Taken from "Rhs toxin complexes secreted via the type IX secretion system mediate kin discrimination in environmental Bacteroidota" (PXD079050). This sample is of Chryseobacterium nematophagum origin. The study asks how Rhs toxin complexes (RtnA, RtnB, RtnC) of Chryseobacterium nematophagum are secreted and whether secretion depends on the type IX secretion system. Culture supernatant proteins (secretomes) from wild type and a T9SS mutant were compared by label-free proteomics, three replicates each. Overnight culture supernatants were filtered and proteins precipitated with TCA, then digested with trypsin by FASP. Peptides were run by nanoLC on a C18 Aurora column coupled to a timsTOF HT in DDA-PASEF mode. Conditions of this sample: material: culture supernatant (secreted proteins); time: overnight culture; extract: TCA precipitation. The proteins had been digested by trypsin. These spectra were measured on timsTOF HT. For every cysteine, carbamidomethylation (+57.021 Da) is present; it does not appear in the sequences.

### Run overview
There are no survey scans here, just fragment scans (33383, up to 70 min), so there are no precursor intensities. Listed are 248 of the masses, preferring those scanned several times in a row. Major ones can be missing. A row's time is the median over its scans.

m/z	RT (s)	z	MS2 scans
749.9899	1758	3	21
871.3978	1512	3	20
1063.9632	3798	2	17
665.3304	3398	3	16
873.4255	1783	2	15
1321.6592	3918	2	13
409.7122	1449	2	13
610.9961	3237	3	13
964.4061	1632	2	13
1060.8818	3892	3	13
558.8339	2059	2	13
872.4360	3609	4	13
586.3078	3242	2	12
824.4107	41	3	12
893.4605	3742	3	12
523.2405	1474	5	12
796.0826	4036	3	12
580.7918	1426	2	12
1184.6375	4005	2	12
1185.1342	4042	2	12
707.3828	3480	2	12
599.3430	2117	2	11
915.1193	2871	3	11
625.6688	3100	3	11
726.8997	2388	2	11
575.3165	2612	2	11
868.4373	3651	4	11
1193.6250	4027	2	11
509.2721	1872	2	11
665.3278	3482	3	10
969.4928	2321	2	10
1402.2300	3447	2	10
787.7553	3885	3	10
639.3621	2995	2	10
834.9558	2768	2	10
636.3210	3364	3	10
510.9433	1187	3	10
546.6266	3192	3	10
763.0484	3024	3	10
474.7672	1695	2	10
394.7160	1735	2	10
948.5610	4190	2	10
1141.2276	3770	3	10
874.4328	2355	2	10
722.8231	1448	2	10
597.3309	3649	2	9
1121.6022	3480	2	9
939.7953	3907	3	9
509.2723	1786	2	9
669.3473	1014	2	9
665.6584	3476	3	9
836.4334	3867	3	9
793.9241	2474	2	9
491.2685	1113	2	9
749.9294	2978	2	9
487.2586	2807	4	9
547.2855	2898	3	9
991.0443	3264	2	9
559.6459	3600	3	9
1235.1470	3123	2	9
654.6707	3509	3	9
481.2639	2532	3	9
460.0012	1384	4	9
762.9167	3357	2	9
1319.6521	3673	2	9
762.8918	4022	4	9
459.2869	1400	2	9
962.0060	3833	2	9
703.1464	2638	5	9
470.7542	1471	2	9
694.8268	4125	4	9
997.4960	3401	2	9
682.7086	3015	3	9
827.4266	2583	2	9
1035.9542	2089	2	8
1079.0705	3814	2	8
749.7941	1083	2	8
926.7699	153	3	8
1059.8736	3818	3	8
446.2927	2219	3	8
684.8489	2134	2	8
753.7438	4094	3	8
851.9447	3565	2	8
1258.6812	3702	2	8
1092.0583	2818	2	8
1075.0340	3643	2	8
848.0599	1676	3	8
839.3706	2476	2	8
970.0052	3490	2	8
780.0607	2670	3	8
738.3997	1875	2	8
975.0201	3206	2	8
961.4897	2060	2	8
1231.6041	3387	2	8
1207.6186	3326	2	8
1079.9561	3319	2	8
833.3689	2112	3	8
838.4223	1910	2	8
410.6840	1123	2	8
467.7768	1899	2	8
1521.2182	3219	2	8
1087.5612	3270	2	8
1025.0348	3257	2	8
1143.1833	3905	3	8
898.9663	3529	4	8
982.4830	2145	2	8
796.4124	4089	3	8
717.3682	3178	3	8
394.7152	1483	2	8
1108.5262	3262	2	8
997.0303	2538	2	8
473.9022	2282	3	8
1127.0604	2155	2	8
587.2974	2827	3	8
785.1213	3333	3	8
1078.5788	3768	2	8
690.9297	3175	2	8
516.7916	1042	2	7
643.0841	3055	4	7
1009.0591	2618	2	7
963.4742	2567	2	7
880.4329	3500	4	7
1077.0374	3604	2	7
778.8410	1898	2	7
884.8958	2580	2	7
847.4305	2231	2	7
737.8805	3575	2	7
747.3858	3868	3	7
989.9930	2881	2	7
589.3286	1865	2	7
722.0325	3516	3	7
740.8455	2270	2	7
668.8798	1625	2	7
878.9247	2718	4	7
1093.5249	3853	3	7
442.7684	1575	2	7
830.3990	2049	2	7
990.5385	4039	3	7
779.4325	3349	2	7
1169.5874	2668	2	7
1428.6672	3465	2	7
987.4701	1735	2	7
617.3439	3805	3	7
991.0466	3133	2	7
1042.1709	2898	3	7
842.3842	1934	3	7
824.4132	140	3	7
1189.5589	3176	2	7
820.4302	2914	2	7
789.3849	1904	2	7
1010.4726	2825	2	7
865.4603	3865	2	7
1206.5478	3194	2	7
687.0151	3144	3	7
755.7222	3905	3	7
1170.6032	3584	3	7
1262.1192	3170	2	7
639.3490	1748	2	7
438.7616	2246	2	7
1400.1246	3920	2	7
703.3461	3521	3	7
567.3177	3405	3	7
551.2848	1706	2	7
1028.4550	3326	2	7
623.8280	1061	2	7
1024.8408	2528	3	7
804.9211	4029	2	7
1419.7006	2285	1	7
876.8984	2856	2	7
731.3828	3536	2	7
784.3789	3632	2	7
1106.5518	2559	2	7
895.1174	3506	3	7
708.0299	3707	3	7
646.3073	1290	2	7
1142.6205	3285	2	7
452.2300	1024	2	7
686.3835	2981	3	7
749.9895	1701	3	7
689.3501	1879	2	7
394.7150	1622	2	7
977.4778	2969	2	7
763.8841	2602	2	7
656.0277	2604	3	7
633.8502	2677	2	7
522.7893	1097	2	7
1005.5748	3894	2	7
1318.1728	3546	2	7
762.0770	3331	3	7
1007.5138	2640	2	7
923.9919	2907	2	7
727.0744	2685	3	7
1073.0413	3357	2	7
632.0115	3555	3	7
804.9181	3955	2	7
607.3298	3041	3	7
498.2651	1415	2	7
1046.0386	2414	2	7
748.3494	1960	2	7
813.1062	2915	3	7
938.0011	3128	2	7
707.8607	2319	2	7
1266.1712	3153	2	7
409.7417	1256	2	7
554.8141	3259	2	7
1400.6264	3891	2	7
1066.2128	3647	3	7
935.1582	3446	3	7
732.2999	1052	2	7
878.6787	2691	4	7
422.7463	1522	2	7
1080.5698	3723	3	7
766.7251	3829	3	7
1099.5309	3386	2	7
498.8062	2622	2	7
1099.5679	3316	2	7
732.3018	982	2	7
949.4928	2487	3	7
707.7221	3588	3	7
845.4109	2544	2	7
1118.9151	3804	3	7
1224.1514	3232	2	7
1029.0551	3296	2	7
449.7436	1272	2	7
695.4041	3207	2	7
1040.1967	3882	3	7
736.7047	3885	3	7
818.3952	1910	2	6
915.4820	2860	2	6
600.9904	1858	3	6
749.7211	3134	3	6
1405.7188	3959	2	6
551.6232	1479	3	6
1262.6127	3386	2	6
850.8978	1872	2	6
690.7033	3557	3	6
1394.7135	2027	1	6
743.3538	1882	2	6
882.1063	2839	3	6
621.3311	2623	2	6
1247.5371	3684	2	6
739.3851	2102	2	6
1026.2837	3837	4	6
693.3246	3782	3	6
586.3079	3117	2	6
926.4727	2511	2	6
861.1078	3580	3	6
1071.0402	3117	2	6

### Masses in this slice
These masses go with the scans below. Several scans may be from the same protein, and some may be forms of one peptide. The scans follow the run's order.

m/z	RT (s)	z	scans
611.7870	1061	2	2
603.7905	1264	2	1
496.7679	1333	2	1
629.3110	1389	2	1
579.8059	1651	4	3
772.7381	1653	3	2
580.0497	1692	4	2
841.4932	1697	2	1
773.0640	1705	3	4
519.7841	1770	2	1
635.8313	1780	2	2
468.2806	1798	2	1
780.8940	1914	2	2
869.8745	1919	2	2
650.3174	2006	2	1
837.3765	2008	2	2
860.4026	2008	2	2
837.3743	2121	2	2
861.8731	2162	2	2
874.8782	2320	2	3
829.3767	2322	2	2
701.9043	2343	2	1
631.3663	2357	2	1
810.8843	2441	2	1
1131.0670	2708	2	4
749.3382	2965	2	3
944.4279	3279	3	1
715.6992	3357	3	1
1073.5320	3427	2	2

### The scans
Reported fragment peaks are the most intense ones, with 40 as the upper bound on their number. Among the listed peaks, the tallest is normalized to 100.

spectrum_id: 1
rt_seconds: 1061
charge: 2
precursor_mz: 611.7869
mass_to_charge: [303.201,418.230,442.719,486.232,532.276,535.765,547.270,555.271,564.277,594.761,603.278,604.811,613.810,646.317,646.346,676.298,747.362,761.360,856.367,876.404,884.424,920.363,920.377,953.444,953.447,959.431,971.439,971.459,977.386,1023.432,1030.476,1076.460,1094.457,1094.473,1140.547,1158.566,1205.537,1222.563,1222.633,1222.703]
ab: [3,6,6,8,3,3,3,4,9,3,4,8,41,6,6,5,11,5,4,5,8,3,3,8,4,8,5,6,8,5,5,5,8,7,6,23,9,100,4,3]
Marked peaks:
ion	m/z
y3	303.201
y4	418.230
y5	547.270
y6	646.346
y7	761.360
y8	876.404
y9	1023.432
y10	1094.473
b6	676.298
b8	920.363
b9	977.386
b10	1076.460
y9-CH4SO	959.431
y10-CH4SO	1030.476
b8-CH4SO	856.367
p-NH3++	603.278
p	1222.563
Leading candidate: KAM[+15.9949]DDVEDGVK - firm, 99%
From: S9 family peptidase (D1632_12775, A0A3M7L6X9)

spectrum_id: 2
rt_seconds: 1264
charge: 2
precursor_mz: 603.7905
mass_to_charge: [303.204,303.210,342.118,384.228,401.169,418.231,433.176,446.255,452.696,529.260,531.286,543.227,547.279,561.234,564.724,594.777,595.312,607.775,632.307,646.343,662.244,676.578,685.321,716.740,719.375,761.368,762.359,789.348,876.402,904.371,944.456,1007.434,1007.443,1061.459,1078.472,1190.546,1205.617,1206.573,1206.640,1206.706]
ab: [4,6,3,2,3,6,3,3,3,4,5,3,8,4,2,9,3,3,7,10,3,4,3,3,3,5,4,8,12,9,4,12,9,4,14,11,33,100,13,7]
Against scan 1, the neutral mass is about 15.99 Da lighter. Recurring here: that scan's y3, y4, y5, y6, y7 and y8. Moved by the same mass: scan 1's b8 to 904.371, y9 to 1007.434, y10 to 1078.472.
Marked peaks:
ion	m/z
y3	303.204
y4	418.231
y5	547.279
y6	646.343
y7	761.368
y8	876.402
y9	1007.434
y10	1078.472
b5	561.234
b7	789.348
b8	904.371
b8++	452.696
y5-H2O	529.260
y10-NH3	1061.459
b5-H2O	543.227
p-H2O++	594.777
p	1206.573
int(VEDG)	401.169
Leading candidate: KAMDDVEDGVK - firm, 99%
From: S9 family peptidase (D1632_12775, A0A3M7L6X9)

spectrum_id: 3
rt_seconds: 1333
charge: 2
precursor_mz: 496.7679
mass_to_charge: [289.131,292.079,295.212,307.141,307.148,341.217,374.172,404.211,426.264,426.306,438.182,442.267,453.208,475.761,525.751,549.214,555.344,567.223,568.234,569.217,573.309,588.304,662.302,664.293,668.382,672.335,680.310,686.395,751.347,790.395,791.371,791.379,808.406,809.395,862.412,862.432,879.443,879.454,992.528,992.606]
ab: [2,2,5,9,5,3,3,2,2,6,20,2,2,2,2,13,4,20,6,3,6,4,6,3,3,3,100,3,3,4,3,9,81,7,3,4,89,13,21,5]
Marked peaks:
ion	m/z
y2	307.141
y3	438.182
y4	567.223
y5	680.310
y6	808.406
y7	879.443
b4	426.306
b5	555.344
b6	686.395
y2-H2O	289.131
y4-H2O	549.214
y5-H2O	662.302
y6-H2O	790.395
y6-NH3	791.379
y7-NH3	862.412
b3-H2O	295.212
b6-H2O	668.382
p	992.528
int(MC)	292.079
int(LEM)	374.172
int(AKLE)	442.267
Leading candidate: IAKLEMCK - firm, 99%
From: Tetratricopeptide repeat protein (D1632_02205, A0A3M7LGY9)

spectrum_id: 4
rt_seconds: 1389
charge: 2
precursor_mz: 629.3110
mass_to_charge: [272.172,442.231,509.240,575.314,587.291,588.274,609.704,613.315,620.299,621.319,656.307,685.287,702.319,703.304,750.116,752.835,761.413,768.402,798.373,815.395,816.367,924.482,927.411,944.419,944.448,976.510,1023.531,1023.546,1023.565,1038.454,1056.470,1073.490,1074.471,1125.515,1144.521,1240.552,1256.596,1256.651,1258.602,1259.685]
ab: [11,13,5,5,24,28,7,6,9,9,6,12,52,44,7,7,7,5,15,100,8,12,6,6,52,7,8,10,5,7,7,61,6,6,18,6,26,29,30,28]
Marked peaks:
ion	m/z
y2	272.172
y5	587.291
y6	702.319
y7	815.395
y8	944.448
y9	1073.490
y10	1144.521
y6-NH3	685.287
y7-NH3	798.373
y8-NH3	927.411
y9-NH3	1056.470
p-H2O++	620.299
Leading candidate: IAEQ[+0.9840]LDSNNPR - fair, 65% or IAEQLDSN[+0.9840]NPR - speculative, 15% or IAEQLDSNN[+0.9840]PR - speculative, 10%
These differ only in where the modification sits.
From: Tetratricopeptide repeat protein (D1632_02205, A0A3M7LGY9)

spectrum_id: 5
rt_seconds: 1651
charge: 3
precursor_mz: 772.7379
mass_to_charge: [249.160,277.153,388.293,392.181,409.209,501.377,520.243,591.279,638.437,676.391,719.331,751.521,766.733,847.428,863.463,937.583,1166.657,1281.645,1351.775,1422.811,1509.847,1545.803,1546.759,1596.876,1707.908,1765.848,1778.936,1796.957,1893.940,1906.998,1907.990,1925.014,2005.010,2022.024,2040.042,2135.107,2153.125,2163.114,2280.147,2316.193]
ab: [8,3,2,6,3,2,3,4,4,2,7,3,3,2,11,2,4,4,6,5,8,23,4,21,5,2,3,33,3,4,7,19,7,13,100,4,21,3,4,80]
Marked peaks:
ion	m/z
y3	388.293
y4	501.377
y5	638.437
y6	751.521
y8	937.583
y10	1166.657
y12	1351.775
y12++	676.391
y13	1422.811
y14	1509.847
y15	1596.876
y16++	863.463
y17	1796.957
y18	1925.014
y19	2040.042
y20	2153.125
b2	277.153
b3	392.181
b4	520.243
b5	591.279
y16-H2O	1707.908
y17-H2O	1778.936
y18-H2O	1906.998
y18-NH3	1907.990
y19-H2O	2022.024
y20-H2O	2135.107
a2	249.160
p-H2O+++	766.733
p	2316.193
Leading candidate: YLDQAESSAGKDNGEIHLLKK - firm, 99%
From: Tetratricopeptide repeat protein (D1632_02205, A0A3M7LGY9)

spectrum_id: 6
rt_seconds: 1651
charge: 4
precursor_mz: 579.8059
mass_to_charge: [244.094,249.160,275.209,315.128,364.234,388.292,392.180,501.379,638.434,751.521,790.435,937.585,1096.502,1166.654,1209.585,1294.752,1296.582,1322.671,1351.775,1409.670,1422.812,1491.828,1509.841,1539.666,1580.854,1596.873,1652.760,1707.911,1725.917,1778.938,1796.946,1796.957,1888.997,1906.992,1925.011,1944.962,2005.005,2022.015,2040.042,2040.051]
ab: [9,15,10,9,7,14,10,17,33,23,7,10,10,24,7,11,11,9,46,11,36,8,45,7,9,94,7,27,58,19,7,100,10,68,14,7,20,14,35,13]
The same neutral mass as scan 5, at another charge and at about the same time. Shared peaks include that scan's y10, y12, y13, y14, y15, y17, y18 and y19.
Marked peaks:
ion	m/z
y2	275.209
y3	388.292
y4	501.379
y5	638.434
y6	751.521
y8	937.585
y10	1166.654
y11	1294.752
y12	1351.775
y13	1422.812
y14	1509.841
y15	1596.873
y16	1725.917
y17	1796.946
y18	1925.011
y19	2040.042
b3	392.180
y14-H2O	1491.828
y15-NH3++	790.435
y16-H2O	1707.911
y17-H2O	1778.938
y18-H2O	1906.992
y19-H2O	2022.015
a2	249.160
int(DQ)	244.094
int(DQA)	315.128
int(IHL)	364.234
Leading candidate: YLDQAESSAGKDNGEIHLLKK - firm, 99%
From: Tetratricopeptide repeat protein (D1632_02205, A0A3M7LGY9)

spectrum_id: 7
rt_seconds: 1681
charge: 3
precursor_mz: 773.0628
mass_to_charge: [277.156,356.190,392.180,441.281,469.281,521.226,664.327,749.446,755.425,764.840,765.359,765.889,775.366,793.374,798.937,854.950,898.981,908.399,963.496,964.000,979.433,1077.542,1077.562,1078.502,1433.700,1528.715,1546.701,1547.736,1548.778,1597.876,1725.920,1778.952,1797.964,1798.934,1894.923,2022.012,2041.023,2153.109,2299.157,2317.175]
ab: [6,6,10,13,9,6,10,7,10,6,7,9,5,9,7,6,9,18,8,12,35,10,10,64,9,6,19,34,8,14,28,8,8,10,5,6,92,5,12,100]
Compared with scan 6, this peptide measures about 0.97 Da heavier. Recurring here: that scan's b3 and y16. Shifted by that mass: that scan's y19 to 2041.023.
Marked peaks:
ion	m/z
y14++	755.425
y15++	798.937
y16	1725.920
y17++	898.981
y18++	963.496
y19	2041.023
y20++	1077.562
b2	277.156
b3	392.180
b4	521.226
y16-NH3++	854.950
y17-H2O	1778.952
p	2317.175
y18++ isotope	964.000
Leading candidate: YLDQ[+0.9840]AESSAGKDNGEIHLLKK - good, 90%
From: Tetratricopeptide repeat protein (D1632_02205, A0A3M7LGY9)

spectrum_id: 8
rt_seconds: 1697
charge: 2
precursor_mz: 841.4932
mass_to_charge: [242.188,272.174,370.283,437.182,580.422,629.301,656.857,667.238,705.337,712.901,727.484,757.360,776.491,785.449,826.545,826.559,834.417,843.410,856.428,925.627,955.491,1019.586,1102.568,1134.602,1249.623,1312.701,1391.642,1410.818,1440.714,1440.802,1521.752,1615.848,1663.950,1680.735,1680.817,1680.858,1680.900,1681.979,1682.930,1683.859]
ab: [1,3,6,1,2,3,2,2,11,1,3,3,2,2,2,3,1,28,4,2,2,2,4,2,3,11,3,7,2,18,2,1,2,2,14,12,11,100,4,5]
Marked peaks:
ion	m/z
y2	272.174
y6	629.301
y7	757.360
y8	856.428
y9	955.491
y10	1102.568
y12	1312.701
y12++	656.857
y13	1440.802
b2	242.188
b3	370.283
b5	580.422
b6	727.484
b7	826.559
b8	925.627
b13	1410.818
p	1681.979
Leading candidate: IKKPLFVVQGANDPR - firm, 99%
From: S9 family peptidase (D1632_12775, A0A3M7L6X9)

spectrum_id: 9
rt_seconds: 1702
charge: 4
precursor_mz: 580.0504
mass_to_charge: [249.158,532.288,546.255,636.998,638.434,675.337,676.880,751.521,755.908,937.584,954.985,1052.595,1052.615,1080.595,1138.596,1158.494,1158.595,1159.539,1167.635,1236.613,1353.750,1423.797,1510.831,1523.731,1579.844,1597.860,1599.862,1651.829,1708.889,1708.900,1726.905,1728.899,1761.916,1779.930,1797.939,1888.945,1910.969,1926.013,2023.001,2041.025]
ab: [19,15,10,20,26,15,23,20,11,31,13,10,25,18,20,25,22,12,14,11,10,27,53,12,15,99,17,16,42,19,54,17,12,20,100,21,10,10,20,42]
Against scan 6, the neutral mass is about 0.98 Da heavier. The peaks in common include scan 6's y5, y6 and y8. Shifted by that mass: that scan's y10 to 1167.635, y13 to 1423.797, y14 to 1510.831, y15 to 1597.860, y16 to 1726.905.
Marked peaks:
ion	m/z
y5	638.434
y6	751.521
y8	937.584
y9	1052.615
y10	1167.635
y12++	676.880
y13	1423.797
y14	1510.831
y14++	755.908
y15	1597.860
y16	1726.905
y17	1797.939
y18	1926.013
y19	2041.025
y15-H2O	1579.844
y16-H2O	1708.889
y17-H2O	1779.930
y18-NH3++	954.985
y19-H2O	2023.001
a2	249.158
Leading candidate: YLDQAESSAGKDN[+0.9840]GEIHLLKK - firm, 99%
From: Tetratricopeptide repeat protein (D1632_02205, A0A3M7LGY9)

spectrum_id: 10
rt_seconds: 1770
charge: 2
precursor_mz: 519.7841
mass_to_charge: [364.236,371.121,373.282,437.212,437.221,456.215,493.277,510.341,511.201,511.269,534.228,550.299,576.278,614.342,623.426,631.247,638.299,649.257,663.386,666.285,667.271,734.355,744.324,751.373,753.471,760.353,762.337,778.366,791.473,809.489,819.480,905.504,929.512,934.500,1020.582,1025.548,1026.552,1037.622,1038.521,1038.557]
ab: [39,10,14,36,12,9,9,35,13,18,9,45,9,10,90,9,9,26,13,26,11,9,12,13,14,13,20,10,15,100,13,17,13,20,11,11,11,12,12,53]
Marked peaks:
ion	m/z
y3	373.282
y4	510.341
y5	623.426
y7	809.489
b6	666.285
y7-H2O	791.473
b6-NH3	649.257
b7-NH3	762.337
p-NH3++	511.269
p	1038.557
int(IHL)	364.236
int(GEIH)	437.212
int(EIHL)	493.277
Leading candidate: DNGEIHLLK - firm, 99%
From: Tetratricopeptide repeat protein (D1632_02205, A0A3M7LGY9)

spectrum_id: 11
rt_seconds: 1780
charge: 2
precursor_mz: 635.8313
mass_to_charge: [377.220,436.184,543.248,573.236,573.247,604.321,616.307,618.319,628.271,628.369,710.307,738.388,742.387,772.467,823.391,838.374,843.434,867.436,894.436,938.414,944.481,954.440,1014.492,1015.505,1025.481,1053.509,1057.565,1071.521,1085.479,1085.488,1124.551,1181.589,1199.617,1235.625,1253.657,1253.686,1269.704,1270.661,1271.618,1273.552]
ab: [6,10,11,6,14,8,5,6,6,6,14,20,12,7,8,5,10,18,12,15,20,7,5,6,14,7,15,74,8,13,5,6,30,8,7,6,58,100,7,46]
Marked peaks:
ion	m/z
y3	377.220
y6	738.388
y7	867.436
y8	1014.492
y9	1071.521
y10	1199.617
b8	894.436
b9	1025.481
b10	1124.551
y9-H2O	1053.509
y10-H2O	1181.589
b6-H2O	616.307
p	1270.661
Leading candidate: AKGFETPYMVK - firm, 99%
From: S9 family peptidase (D1632_12775, A0A3M7L6X9)

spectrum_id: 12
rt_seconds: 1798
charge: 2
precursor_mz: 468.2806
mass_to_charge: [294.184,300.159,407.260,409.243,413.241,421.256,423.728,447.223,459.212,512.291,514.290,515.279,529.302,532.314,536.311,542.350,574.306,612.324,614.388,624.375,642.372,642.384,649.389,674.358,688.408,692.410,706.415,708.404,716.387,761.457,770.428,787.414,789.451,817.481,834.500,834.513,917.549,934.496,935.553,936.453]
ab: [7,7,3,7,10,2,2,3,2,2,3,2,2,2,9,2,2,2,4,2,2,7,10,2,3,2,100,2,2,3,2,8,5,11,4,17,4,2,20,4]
Marked peaks:
ion	m/z
y2	294.184
y3	407.260
y4	536.311
y5	649.389
y6	706.415
y7	834.513
b5	529.302
b6	642.384
b7	789.451
y6-H2O	688.408
y7-NH3	817.481
y7-NH3++	409.243
b6-H2O	624.375
a6	614.388
a7	761.457
p	935.553
int(GIEL)	413.241
Leading candidate: TKGIELFK - firm, 99%
From: Tetratricopeptide repeat protein (D1632_02205, A0A3M7LGY9)

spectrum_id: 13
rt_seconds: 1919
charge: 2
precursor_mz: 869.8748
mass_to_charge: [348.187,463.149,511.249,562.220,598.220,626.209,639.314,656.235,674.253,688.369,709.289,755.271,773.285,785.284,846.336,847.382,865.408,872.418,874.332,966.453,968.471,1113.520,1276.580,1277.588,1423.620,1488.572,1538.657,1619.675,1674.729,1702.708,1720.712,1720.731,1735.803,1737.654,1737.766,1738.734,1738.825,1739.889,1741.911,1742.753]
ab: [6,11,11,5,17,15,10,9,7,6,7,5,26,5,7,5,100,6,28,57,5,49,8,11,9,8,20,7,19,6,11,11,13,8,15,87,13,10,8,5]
Marked peaks:
ion	m/z
y4	348.187
y5	511.249
y6	639.314
y8	865.408
y9	966.453
y10	1113.520
y11	1276.580
y12	1423.620
y13	1538.657
b4	463.149
b5	626.209
b6	773.285
b7	874.332
y8-H2O	847.382
b6-H2O	755.271
b13-NH3	1488.572
a5	598.220
a7	846.336
p	1738.734
y11 isotope	1277.588
Leading candidate: AEDM[+15.9949]YFTPEQYGGSK - firm, 99%
From: Tetratricopeptide repeat protein (D1632_02205, A0A3M7LGY9)

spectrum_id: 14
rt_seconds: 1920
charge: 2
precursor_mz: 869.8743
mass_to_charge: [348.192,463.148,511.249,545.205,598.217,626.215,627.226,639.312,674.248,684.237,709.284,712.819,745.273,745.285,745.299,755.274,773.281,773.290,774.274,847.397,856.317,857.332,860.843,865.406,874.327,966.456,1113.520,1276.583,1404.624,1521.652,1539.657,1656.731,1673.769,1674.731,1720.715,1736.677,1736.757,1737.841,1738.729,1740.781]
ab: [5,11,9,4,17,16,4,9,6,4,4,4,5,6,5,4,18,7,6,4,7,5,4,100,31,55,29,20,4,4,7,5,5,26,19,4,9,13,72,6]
The same precursor as scan 13 and at about the same time. The peaks in common include that scan's b7, y4, y5, y6, y8, y9, y10 and y11.
Marked peaks:
ion	m/z
y4	348.192
y5	511.249
y6	639.312
y8	865.406
y9	966.456
y10	1113.520
y11	1276.583
b4	463.148
b5	626.215
b6	773.281
b7	874.327
y8-H2O	847.397
b6-CH4SO	709.284
b6-H2O	755.274
b7-H2O	856.317
a5	598.217
a6	745.285
p	1738.729
Leading candidate: AEDM[+15.9949]YFTPEQYGGSK - firm, 99%
From: Tetratricopeptide repeat protein (D1632_02205, A0A3M7LGY9)

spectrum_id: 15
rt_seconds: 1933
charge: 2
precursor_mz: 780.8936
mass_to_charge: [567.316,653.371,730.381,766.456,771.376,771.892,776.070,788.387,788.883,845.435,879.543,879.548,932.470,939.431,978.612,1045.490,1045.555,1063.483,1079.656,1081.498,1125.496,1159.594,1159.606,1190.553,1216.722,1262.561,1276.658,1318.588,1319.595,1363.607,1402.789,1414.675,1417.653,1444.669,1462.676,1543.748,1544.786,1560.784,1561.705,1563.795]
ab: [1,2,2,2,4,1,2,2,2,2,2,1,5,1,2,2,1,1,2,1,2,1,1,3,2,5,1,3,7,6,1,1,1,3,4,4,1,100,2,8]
Marked peaks:
ion	m/z
y5	567.316
y6	730.381
y11	1190.553
y12	1319.595
b10	1081.498
b13	1414.675
b10-H2O	1063.483
p-H2O++	771.892
p	1560.784
Leading candidate: KIEGSANMYSFSVK - good, 90%
From: DUF3757 domain-containing protein (D1632_12385, A0A3M7L6R9)

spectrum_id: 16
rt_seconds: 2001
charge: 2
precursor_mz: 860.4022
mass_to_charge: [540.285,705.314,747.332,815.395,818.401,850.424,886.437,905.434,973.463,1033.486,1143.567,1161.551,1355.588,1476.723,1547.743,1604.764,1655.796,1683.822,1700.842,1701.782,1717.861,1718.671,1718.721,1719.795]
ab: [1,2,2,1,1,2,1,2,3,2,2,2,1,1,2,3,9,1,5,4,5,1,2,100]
Marked peaks:
ion	m/z
y7	815.395
y8	886.437
y9	973.463
y11	1143.567
y14	1547.743
y15	1604.764
b7	747.332
b13	1355.588
p	1719.795
Leading candidate: DGKM[+15.9949]EGLSAYSEAAFK - good, 90%
From: Tetratricopeptide repeat protein (D1632_02205, A0A3M7LGY9)
Looks chimeric with: QISNLQQSISDAEQR (2+), giving y6 705.314, y7 818.401, y8 905.434, y9 1033.486, y10 1161.551

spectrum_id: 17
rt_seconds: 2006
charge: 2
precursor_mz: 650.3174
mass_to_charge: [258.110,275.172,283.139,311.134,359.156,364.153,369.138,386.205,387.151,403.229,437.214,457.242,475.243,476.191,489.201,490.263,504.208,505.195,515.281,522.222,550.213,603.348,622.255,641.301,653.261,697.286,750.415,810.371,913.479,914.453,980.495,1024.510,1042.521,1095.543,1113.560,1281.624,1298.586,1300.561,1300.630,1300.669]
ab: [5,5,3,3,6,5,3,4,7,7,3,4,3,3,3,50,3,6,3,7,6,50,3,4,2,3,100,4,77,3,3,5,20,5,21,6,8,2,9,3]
Marked peaks:
ion	m/z
y3	275.172
y4	403.229
y5	490.263
y6	603.348
y7	750.415
y8	913.479
y8++	457.242
y9	1042.521
y10	1113.560
b3	258.110
b4	387.151
b5	550.213
b6	697.286
b7	810.371
y4-NH3	386.205
y9-H2O	1024.510
y10-H2O	1095.543
b4-H2O	369.138
a4	359.156
a5	522.222
int(AEY)	364.153
Leading candidate: GEAEYFLSQAGK - tentative, 50% or GEAEYFISQAGK - tentative, 50%
The sequence fits with Ile and with Leu.
From: Tetratricopeptide repeat protein (D1632_02205, A0A3M7LGY9)

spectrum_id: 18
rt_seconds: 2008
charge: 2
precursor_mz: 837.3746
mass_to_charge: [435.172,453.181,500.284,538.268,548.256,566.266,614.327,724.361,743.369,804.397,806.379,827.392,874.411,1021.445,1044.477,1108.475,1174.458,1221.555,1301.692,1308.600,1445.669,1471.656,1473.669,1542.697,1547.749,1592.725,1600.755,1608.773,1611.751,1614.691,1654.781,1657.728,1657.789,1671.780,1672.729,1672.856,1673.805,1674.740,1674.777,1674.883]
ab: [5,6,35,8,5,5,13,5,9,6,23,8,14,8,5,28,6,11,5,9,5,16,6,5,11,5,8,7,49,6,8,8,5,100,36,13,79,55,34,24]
Marked peaks:
ion	m/z
y4	500.284
y5	614.327
y6	743.369
y7	874.411
y8	1021.445
y9	1108.475
y10	1221.555
y11	1308.600
y12	1471.656
y13	1542.697
b4	453.181
b5	566.266
b10	1174.458
y9-CH4SO	1044.477
b4-H2O	435.172
b5-H2O	548.256
a5	538.268
Leading candidate: MAYSLSM[+15.9949]MENPQQK - firm, 98%
From: Tetratricopeptide repeat protein (D1632_02205, A0A3M7LGY9)

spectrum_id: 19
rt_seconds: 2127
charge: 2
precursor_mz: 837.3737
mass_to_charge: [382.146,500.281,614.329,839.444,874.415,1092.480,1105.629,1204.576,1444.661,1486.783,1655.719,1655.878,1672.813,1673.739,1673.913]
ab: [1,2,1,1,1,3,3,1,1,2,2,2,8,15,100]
The same precursor as scan 18, but 2 min later. A modification may sit on another residue here, which would move the fragments between the two sites. The peaks in common include that scan's y4, y5 and y7.
Marked peaks:
ion	m/z
y4	500.281
y5	614.329
y7	874.415
y9	1092.480
b3	382.146
p	1673.739
Leading candidate: M[+15.9949]AYSLSMMENPQQK - good, 90%
From: Tetratricopeptide repeat protein (D1632_02205, A0A3M7LGY9)

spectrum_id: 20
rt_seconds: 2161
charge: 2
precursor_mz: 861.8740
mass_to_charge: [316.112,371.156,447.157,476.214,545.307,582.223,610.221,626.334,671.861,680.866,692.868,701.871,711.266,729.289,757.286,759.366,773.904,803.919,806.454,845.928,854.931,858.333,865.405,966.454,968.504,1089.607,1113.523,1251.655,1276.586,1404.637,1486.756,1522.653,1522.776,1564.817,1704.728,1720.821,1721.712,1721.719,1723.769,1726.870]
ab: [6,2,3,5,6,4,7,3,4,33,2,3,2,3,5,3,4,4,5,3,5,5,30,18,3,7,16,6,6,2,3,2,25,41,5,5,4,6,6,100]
Against scan 14, the neutral mass is about 16.00 Da lighter. Recurring here: scan 14's y8, y9, y10 and y11. Moved by the same mass: that scan's b4 to 447.157, b5 to 610.221, b6 to 757.286, b7 to 858.333.
Marked peaks:
ion	m/z
y8	865.405
y9	966.454
y10	1113.523
y11	1276.586
y13	1522.653
b3	316.112
b4	447.157
b5	610.221
b6	757.286
b7	858.333
a5	582.223
a6	729.289
Leading candidate: AEDMYFTPEQYGGSK - good, 90%
From: Tetratricopeptide repeat protein (D1632_02205, A0A3M7LGY9)

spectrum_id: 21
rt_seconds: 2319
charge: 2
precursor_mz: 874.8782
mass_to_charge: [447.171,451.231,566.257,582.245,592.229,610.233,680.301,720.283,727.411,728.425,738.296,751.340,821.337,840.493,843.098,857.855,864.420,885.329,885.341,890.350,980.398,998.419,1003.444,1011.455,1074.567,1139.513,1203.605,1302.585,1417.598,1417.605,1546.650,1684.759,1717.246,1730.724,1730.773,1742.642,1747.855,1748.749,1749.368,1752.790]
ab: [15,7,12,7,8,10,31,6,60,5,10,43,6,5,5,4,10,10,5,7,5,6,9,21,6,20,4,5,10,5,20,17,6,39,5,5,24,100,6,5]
Marked peaks:
ion	m/z
y3	451.231
y4	566.257
y5	680.301
y6	751.340
y7	864.420
y8	1011.455
y9	1139.513
y10	1302.585
y11	1417.605
y12	1546.650
b4	447.171
b5	610.233
b6	738.296
b7	885.329
b8	998.419
b5-H2O	592.229
b6-H2O	720.283
b8-H2O	980.398
a5	582.245
p	1748.749
Leading candidate: TTEDYQM[+15.9949]LANDFER - firm, 99%
From: Tetratricopeptide repeat protein (D1632_02205, A0A3M7LGY9)

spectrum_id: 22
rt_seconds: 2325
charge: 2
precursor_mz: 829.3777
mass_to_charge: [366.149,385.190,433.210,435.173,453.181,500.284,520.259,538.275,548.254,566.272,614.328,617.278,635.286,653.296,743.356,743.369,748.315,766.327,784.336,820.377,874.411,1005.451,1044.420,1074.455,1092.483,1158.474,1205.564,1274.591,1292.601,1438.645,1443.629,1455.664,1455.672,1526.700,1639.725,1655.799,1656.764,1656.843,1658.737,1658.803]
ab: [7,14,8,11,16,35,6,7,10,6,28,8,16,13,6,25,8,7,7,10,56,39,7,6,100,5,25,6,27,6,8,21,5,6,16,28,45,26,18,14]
Compared with scan 19, the neutral mass is about 15.99 Da lighter. Shared peaks include scan 19's y4, y5, y7 and y9. Shifted by that mass: scan 19's b3 to 366.149.
Marked peaks:
ion	m/z
y4	500.284
y5	614.328
y6	743.369
y7	874.411
y8	1005.451
y9	1092.483
y10	1205.564
y11	1292.601
y12	1455.664
y13	1526.700
b3	366.149
b4	453.181
b6	653.296
b7	784.336
b9	1044.420
b10	1158.474
y11-H2O	1274.591
y12-NH3	1438.645
b4-H2O	435.173
b5-H2O	548.254
b6-H2O	635.286
b7-H2O	766.327
Leading candidate: MAYSLSMMENPQQK - firm, 99%
From: Tetratricopeptide repeat protein (D1632_02205, A0A3M7LGY9)

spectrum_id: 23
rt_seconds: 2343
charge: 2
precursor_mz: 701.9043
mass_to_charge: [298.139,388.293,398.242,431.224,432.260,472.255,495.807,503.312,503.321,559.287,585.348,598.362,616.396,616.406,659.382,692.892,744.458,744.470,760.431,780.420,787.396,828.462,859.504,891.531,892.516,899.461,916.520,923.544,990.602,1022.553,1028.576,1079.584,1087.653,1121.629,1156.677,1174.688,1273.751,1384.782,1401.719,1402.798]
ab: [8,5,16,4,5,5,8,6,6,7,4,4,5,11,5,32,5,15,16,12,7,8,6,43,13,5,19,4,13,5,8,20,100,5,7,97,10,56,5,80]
Marked peaks:
ion	m/z
y3	388.293
y4	503.321
y5	616.406
y6	744.458
y7	891.531
y8	990.602
y8++	495.807
y9	1087.653
y10	1174.688
y11	1273.751
b7	787.396
y10-H2O	1156.677
b3-H2O	298.139
p-H2O++	692.892
p	1402.798
int(PVFQ)	472.255
Leading candidate: EVSPVFQIDKIK - firm, 99%
From: S9 family peptidase (D1632_12775, A0A3M7L6X9)

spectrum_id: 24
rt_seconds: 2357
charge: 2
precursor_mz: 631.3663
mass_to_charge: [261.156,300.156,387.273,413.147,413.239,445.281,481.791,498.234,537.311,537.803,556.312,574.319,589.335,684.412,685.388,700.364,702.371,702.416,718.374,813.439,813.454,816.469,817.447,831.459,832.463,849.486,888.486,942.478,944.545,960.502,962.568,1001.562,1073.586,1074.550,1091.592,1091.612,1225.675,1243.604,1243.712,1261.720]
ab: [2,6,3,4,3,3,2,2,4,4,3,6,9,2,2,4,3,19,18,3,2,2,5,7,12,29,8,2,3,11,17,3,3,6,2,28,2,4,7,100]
Marked peaks:
ion	m/z
y2	261.156
y4	445.281
y5	574.319
y6	702.416
y7	849.486
y8	962.568
y8++	481.791
y9	1091.612
b3	300.156
b4	413.239
b7	817.447
b8	888.486
b9	1001.562
y5-H2O	556.312
y6-H2O	684.412
y6-NH3	685.388
y7-NH3	832.463
y9-H2O++	537.311
p	1261.720
Leading candidate: GIELFKEALNK - firm, 99%
From: Tetratricopeptide repeat protein (D1632_02205, A0A3M7LGY9)
Looks chimeric with: WNELESDVLR (2+), giving y3 387.273, y5 589.335, y6 718.374, y7 831.459, y8 960.502, y9 1074.550

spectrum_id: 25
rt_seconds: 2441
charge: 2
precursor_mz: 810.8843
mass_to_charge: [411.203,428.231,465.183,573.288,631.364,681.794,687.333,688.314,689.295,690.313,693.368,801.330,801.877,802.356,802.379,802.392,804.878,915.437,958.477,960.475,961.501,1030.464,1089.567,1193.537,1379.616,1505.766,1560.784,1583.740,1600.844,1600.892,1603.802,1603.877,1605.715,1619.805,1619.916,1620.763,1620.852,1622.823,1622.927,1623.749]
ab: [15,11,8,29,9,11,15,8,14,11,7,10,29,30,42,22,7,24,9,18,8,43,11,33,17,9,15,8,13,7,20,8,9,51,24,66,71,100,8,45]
Marked peaks:
ion	m/z
y5	573.288
y6	687.333
y7	802.356
y8	915.437
y9	1030.464
y10	1193.537
y11	1379.616
y11++	690.313
b3	428.231
y11-NH3++	681.794
b3-NH3	411.203
b5-H2O	688.314
b5-NH3	689.295
b6-NH3	802.379
p-H2O++	801.877
p	1620.763
Leading candidate: QIWYDLDNPEEAK - firm, 99%
From: S9 family peptidase (D1632_12775, A0A3M7L6X9)

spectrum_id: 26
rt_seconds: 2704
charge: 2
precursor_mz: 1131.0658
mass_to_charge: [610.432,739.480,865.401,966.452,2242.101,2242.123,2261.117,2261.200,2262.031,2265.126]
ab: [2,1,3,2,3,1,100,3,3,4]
Marked peaks:
ion	m/z
y8	865.401
y9	966.452
b6	610.432
b7	739.480
p	2261.117
Leading candidate: IALIKAEDMYFTPEQYGGSK - tentative, 60%
From: Tetratricopeptide repeat protein (D1632_02205, A0A3M7LGY9), if the peptide is right

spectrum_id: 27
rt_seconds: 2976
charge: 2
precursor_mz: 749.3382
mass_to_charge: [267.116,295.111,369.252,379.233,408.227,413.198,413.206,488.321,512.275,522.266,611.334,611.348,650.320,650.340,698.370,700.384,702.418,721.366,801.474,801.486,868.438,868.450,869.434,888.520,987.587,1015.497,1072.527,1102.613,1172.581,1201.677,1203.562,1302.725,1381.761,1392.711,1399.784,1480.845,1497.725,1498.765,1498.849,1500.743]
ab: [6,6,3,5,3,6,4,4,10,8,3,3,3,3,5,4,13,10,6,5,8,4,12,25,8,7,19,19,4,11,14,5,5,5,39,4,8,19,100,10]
Marked peaks:
ion	m/z
y3	408.227
y4	522.266
y5	650.320
y6	721.366
y7	868.438
y8	1015.497
y9	1072.527
y10	1203.562
b2	295.111
a2	267.116
Leading candidate: YMMGFFAQNFNK - firm, 99%
From: S9 family peptidase (D1632_12775, A0A3M7L6X9)
Looks chimeric with: VPTVDVSVVDLTVR (2+), giving y4 488.321, b5 512.275, b7 698.370, y6 702.418, y7 801.486, y8 888.520, y9 987.587, y10 1102.613, y11 1201.677, y12 1302.725, y13 1399.784

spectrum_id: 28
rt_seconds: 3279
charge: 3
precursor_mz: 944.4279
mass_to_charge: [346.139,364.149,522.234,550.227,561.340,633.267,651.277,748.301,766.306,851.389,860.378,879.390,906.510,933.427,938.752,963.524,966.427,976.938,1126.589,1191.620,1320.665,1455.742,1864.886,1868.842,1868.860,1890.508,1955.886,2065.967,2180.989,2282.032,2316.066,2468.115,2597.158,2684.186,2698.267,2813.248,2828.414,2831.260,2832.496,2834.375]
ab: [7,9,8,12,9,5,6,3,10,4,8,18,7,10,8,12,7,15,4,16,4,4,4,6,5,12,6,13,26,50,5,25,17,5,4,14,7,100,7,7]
Marked peaks:
ion	m/z
y10	1191.620
y11	1320.665
y16++	933.427
y17++	976.938
y18	2065.967
y19	2180.989
y20	2282.032
y21	2468.115
y22	2597.158
y23	2684.186
b3	364.149
b4	550.227
b5	651.277
b6	766.306
b7	879.390
b8	966.427
b3-H2O	346.139
b5-H2O	633.267
b6-H2O	748.301
a4	522.234
a7	851.389
p-NH3+++	938.752
p	2831.260
Leading candidate: FSEWTDISPDSDMEPLFDAVCNKK - good, 90%
From: DUF3757 domain-containing protein (D1632_12385, A0A3M7L6R9)

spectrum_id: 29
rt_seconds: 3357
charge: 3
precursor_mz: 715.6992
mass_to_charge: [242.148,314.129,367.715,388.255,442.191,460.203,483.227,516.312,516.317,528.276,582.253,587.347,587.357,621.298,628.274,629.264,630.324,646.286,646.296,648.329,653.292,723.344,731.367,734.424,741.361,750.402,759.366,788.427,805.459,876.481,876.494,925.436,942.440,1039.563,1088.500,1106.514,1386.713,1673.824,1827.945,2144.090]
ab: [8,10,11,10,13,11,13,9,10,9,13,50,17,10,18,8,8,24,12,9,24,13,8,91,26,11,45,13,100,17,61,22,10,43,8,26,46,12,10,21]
Marked peaks:
ion	m/z
y3	388.255
y4	516.312
y5	587.347
y6	734.424
y6++	367.715
y7	805.459
y8	876.494
y9	1039.563
y12	1386.713
y13++	750.402
b4	460.203
b5	646.286
b6	759.366
b9	1106.514
y7-NH3	788.427
b3-H2O	314.129
b4-H2O	442.191
b5-H2O	628.274
b5-NH3	629.264
b6-H2O	741.361
b8-H2O	925.436
b9-H2O	1088.500
int(QI)	242.148
int(PSYYA)	582.253
int(PSYYAA)	653.292
Leading candidate: ETTQWLPSYYAAFAQIQK - firm, 99%
From: Tetratricopeptide repeat protein (D1632_02205, A0A3M7LGY9)

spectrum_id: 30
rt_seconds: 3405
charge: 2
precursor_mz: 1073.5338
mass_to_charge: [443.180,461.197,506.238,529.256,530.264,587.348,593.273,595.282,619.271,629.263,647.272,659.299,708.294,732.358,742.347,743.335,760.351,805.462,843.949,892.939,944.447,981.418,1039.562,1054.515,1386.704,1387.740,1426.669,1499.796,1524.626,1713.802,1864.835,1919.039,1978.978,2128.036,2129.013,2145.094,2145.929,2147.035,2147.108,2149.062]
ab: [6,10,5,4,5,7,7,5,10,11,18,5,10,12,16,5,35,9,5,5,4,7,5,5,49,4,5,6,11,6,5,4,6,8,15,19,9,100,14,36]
Against scan 29, this peptide measures about 0.98 Da heavier. Shared peaks include that scan's y5, y7, y9 and y12. Shifted by that mass: that scan's b5 to 647.272, b6 to 760.351.
Marked peaks:
ion	m/z
y5	587.348
y7	805.462
y9	1039.562
y12	1386.704
y13	1499.796
b4	461.197
b5	647.272
b6	760.351
b8	944.447
b4-H2O	443.180
b5-H2O	629.263
b6-H2O	742.347
b6-NH3	743.335
a6	732.358
int(TQ[+0.9840]WL)	530.264
Leading candidate: ETTQ[+0.9840]WLPSYYAAFAQIQK - good, 85%
From: Tetratricopeptide repeat protein (D1632_02205, A0A3M7LGY9)

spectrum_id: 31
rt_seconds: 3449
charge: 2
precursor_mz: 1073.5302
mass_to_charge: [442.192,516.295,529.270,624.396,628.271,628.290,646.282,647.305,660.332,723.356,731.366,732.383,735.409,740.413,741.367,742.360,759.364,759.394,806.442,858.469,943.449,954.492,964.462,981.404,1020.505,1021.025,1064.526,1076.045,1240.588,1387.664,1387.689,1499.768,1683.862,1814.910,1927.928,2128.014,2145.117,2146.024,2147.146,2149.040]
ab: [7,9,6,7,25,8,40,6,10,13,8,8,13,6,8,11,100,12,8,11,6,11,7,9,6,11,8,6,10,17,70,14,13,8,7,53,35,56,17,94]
Marked peaks:
ion	m/z
y6	735.409
y7	806.442
y12	1387.689
y15	1814.910
b5	646.282
b6	759.364
b8	943.449
b4-H2O	442.192
b5-H2O	628.271
p-H2O++	1064.526
Leading candidate: ETTQWLPSYYAAFAQIQ[+0.9840]K - speculative, 35% or ETTQWLPSYYAAFAQ[+0.9840]IQK - speculative, 30%
These differ only in where the modification sits.
From: Tetratricopeptide repeat protein (D1632_02205, A0A3M7LGY9), if the peptide is right

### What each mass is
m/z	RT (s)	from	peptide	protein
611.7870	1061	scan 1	KAM[+15.9949]DDVEDGVK	S9 family peptidase (A0A3M7L6X9)
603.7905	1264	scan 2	KAMDDVEDGVK	S9 family peptidase (A0A3M7L6X9)
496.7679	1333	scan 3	IAKLEMCK	Tetratricopeptide repeat protein (A0A3M7LGY9)
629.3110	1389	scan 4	IAEQ[+0.9840]LDSNNPR (site uncertain)	Tetratricopeptide repeat protein (A0A3M7LGY9)
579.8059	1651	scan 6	YLDQAESSAGKDNGEIHLLKK	Tetratricopeptide repeat protein (A0A3M7LGY9)
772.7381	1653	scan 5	YLDQAESSAGKDNGEIHLLKK	Tetratricopeptide repeat protein (A0A3M7LGY9)
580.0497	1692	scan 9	YLDQAESSAGKDN[+0.9840]GEIHLLKK	Tetratricopeptide repeat protein (A0A3M7LGY9)
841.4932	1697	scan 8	IKKPLFVVQGANDPR	S9 family peptidase (A0A3M7L6X9)
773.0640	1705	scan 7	YLDQ[+0.9840]AESSAGKDNGEIHLLKK	Tetratricopeptide repeat protein (A0A3M7LGY9)
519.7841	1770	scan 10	DNGEIHLLK	Tetratricopeptide repeat protein (A0A3M7LGY9)
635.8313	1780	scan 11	AKGFETPYMVK	S9 family peptidase (A0A3M7L6X9)
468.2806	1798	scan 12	TKGIELFK	Tetratricopeptide repeat protein (A0A3M7LGY9)
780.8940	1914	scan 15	KIEGSANMYSFSVK	DUF3757 domain-containing protein (A0A3M7L6R9)
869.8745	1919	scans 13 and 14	AEDM[+15.9949]YFTPEQYGGSK	Tetratricopeptide repeat protein (A0A3M7LGY9)
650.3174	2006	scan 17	GEAEYFLSQAGK (I or L uncertain)	Tetratricopeptide repeat protein (A0A3M7LGY9)
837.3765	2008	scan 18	MAYSLSM[+15.9949]MENPQQK	Tetratricopeptide repeat protein (A0A3M7LGY9)
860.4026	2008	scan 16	DGKM[+15.9949]EGLSAYSEAAFK	Tetratricopeptide repeat protein (A0A3M7LGY9)
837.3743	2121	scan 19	M[+15.9949]AYSLSMMENPQQK	Tetratricopeptide repeat protein (A0A3M7LGY9)
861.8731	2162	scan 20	AEDMYFTPEQYGGSK	Tetratricopeptide repeat protein (A0A3M7LGY9)
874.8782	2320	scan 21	TTEDYQM[+15.9949]LANDFER	Tetratricopeptide repeat protein (A0A3M7LGY9)
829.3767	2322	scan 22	MAYSLSMMENPQQK	Tetratricopeptide repeat protein (A0A3M7LGY9)
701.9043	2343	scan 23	EVSPVFQIDKIK	S9 family peptidase (A0A3M7L6X9)
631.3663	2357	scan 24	GIELFKEALNK	Tetratricopeptide repeat protein (A0A3M7LGY9)
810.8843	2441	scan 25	QIWYDLDNPEEAK	S9 family peptidase (A0A3M7L6X9)
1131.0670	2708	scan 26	IALIKAEDMYFTPEQYGGSK (uncertain)	Tetratricopeptide repeat protein (A0A3M7LGY9), if the peptide is right
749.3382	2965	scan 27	YMMGFFAQNFNK	S9 family peptidase (A0A3M7L6X9)
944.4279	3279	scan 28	FSEWTDISPDSDMEPLFDAVCNKK	DUF3757 domain-containing protein (A0A3M7L6R9)
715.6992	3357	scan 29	ETTQWLPSYYAAFAQIQK	Tetratricopeptide repeat protein (A0A3M7LGY9)
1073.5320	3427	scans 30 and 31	ETTQ[+0.9840]WLPSYYAAFAQIQK	Tetratricopeptide repeat protein (A0A3M7LGY9)

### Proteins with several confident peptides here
- Scans 1, 2, 8, 11, 23, 25 and 27: 6 peptides of S9 family peptidase (D1632_12775, A0A3M7L6X9). These scans cover residues 495-505, 573-585, 589-613, 628-638 and 657-668 of its 668 residues.
- Scans 3, 4, 5, 6, 7, 9, 10, 12, 13, 14, 16, 17, 18, 19, 20, 21, 22, 24, 29 and 30: 12 peptides of Tetratricopeptide repeat protein (D1632_02205, A0A3M7LGY9). These scans cover residues 31-52, 57-74, 81-131, 145-155, 161-188 and 205-216 of its 216 residues. Scans 26 and 31 may belong here too.
- Scans 15 and 28: 2 peptides of DUF3757 domain-containing protein (D1632_12385, A0A3M7L6R9). These scans cover residues 40-53 and 106-129 of its 129 residues.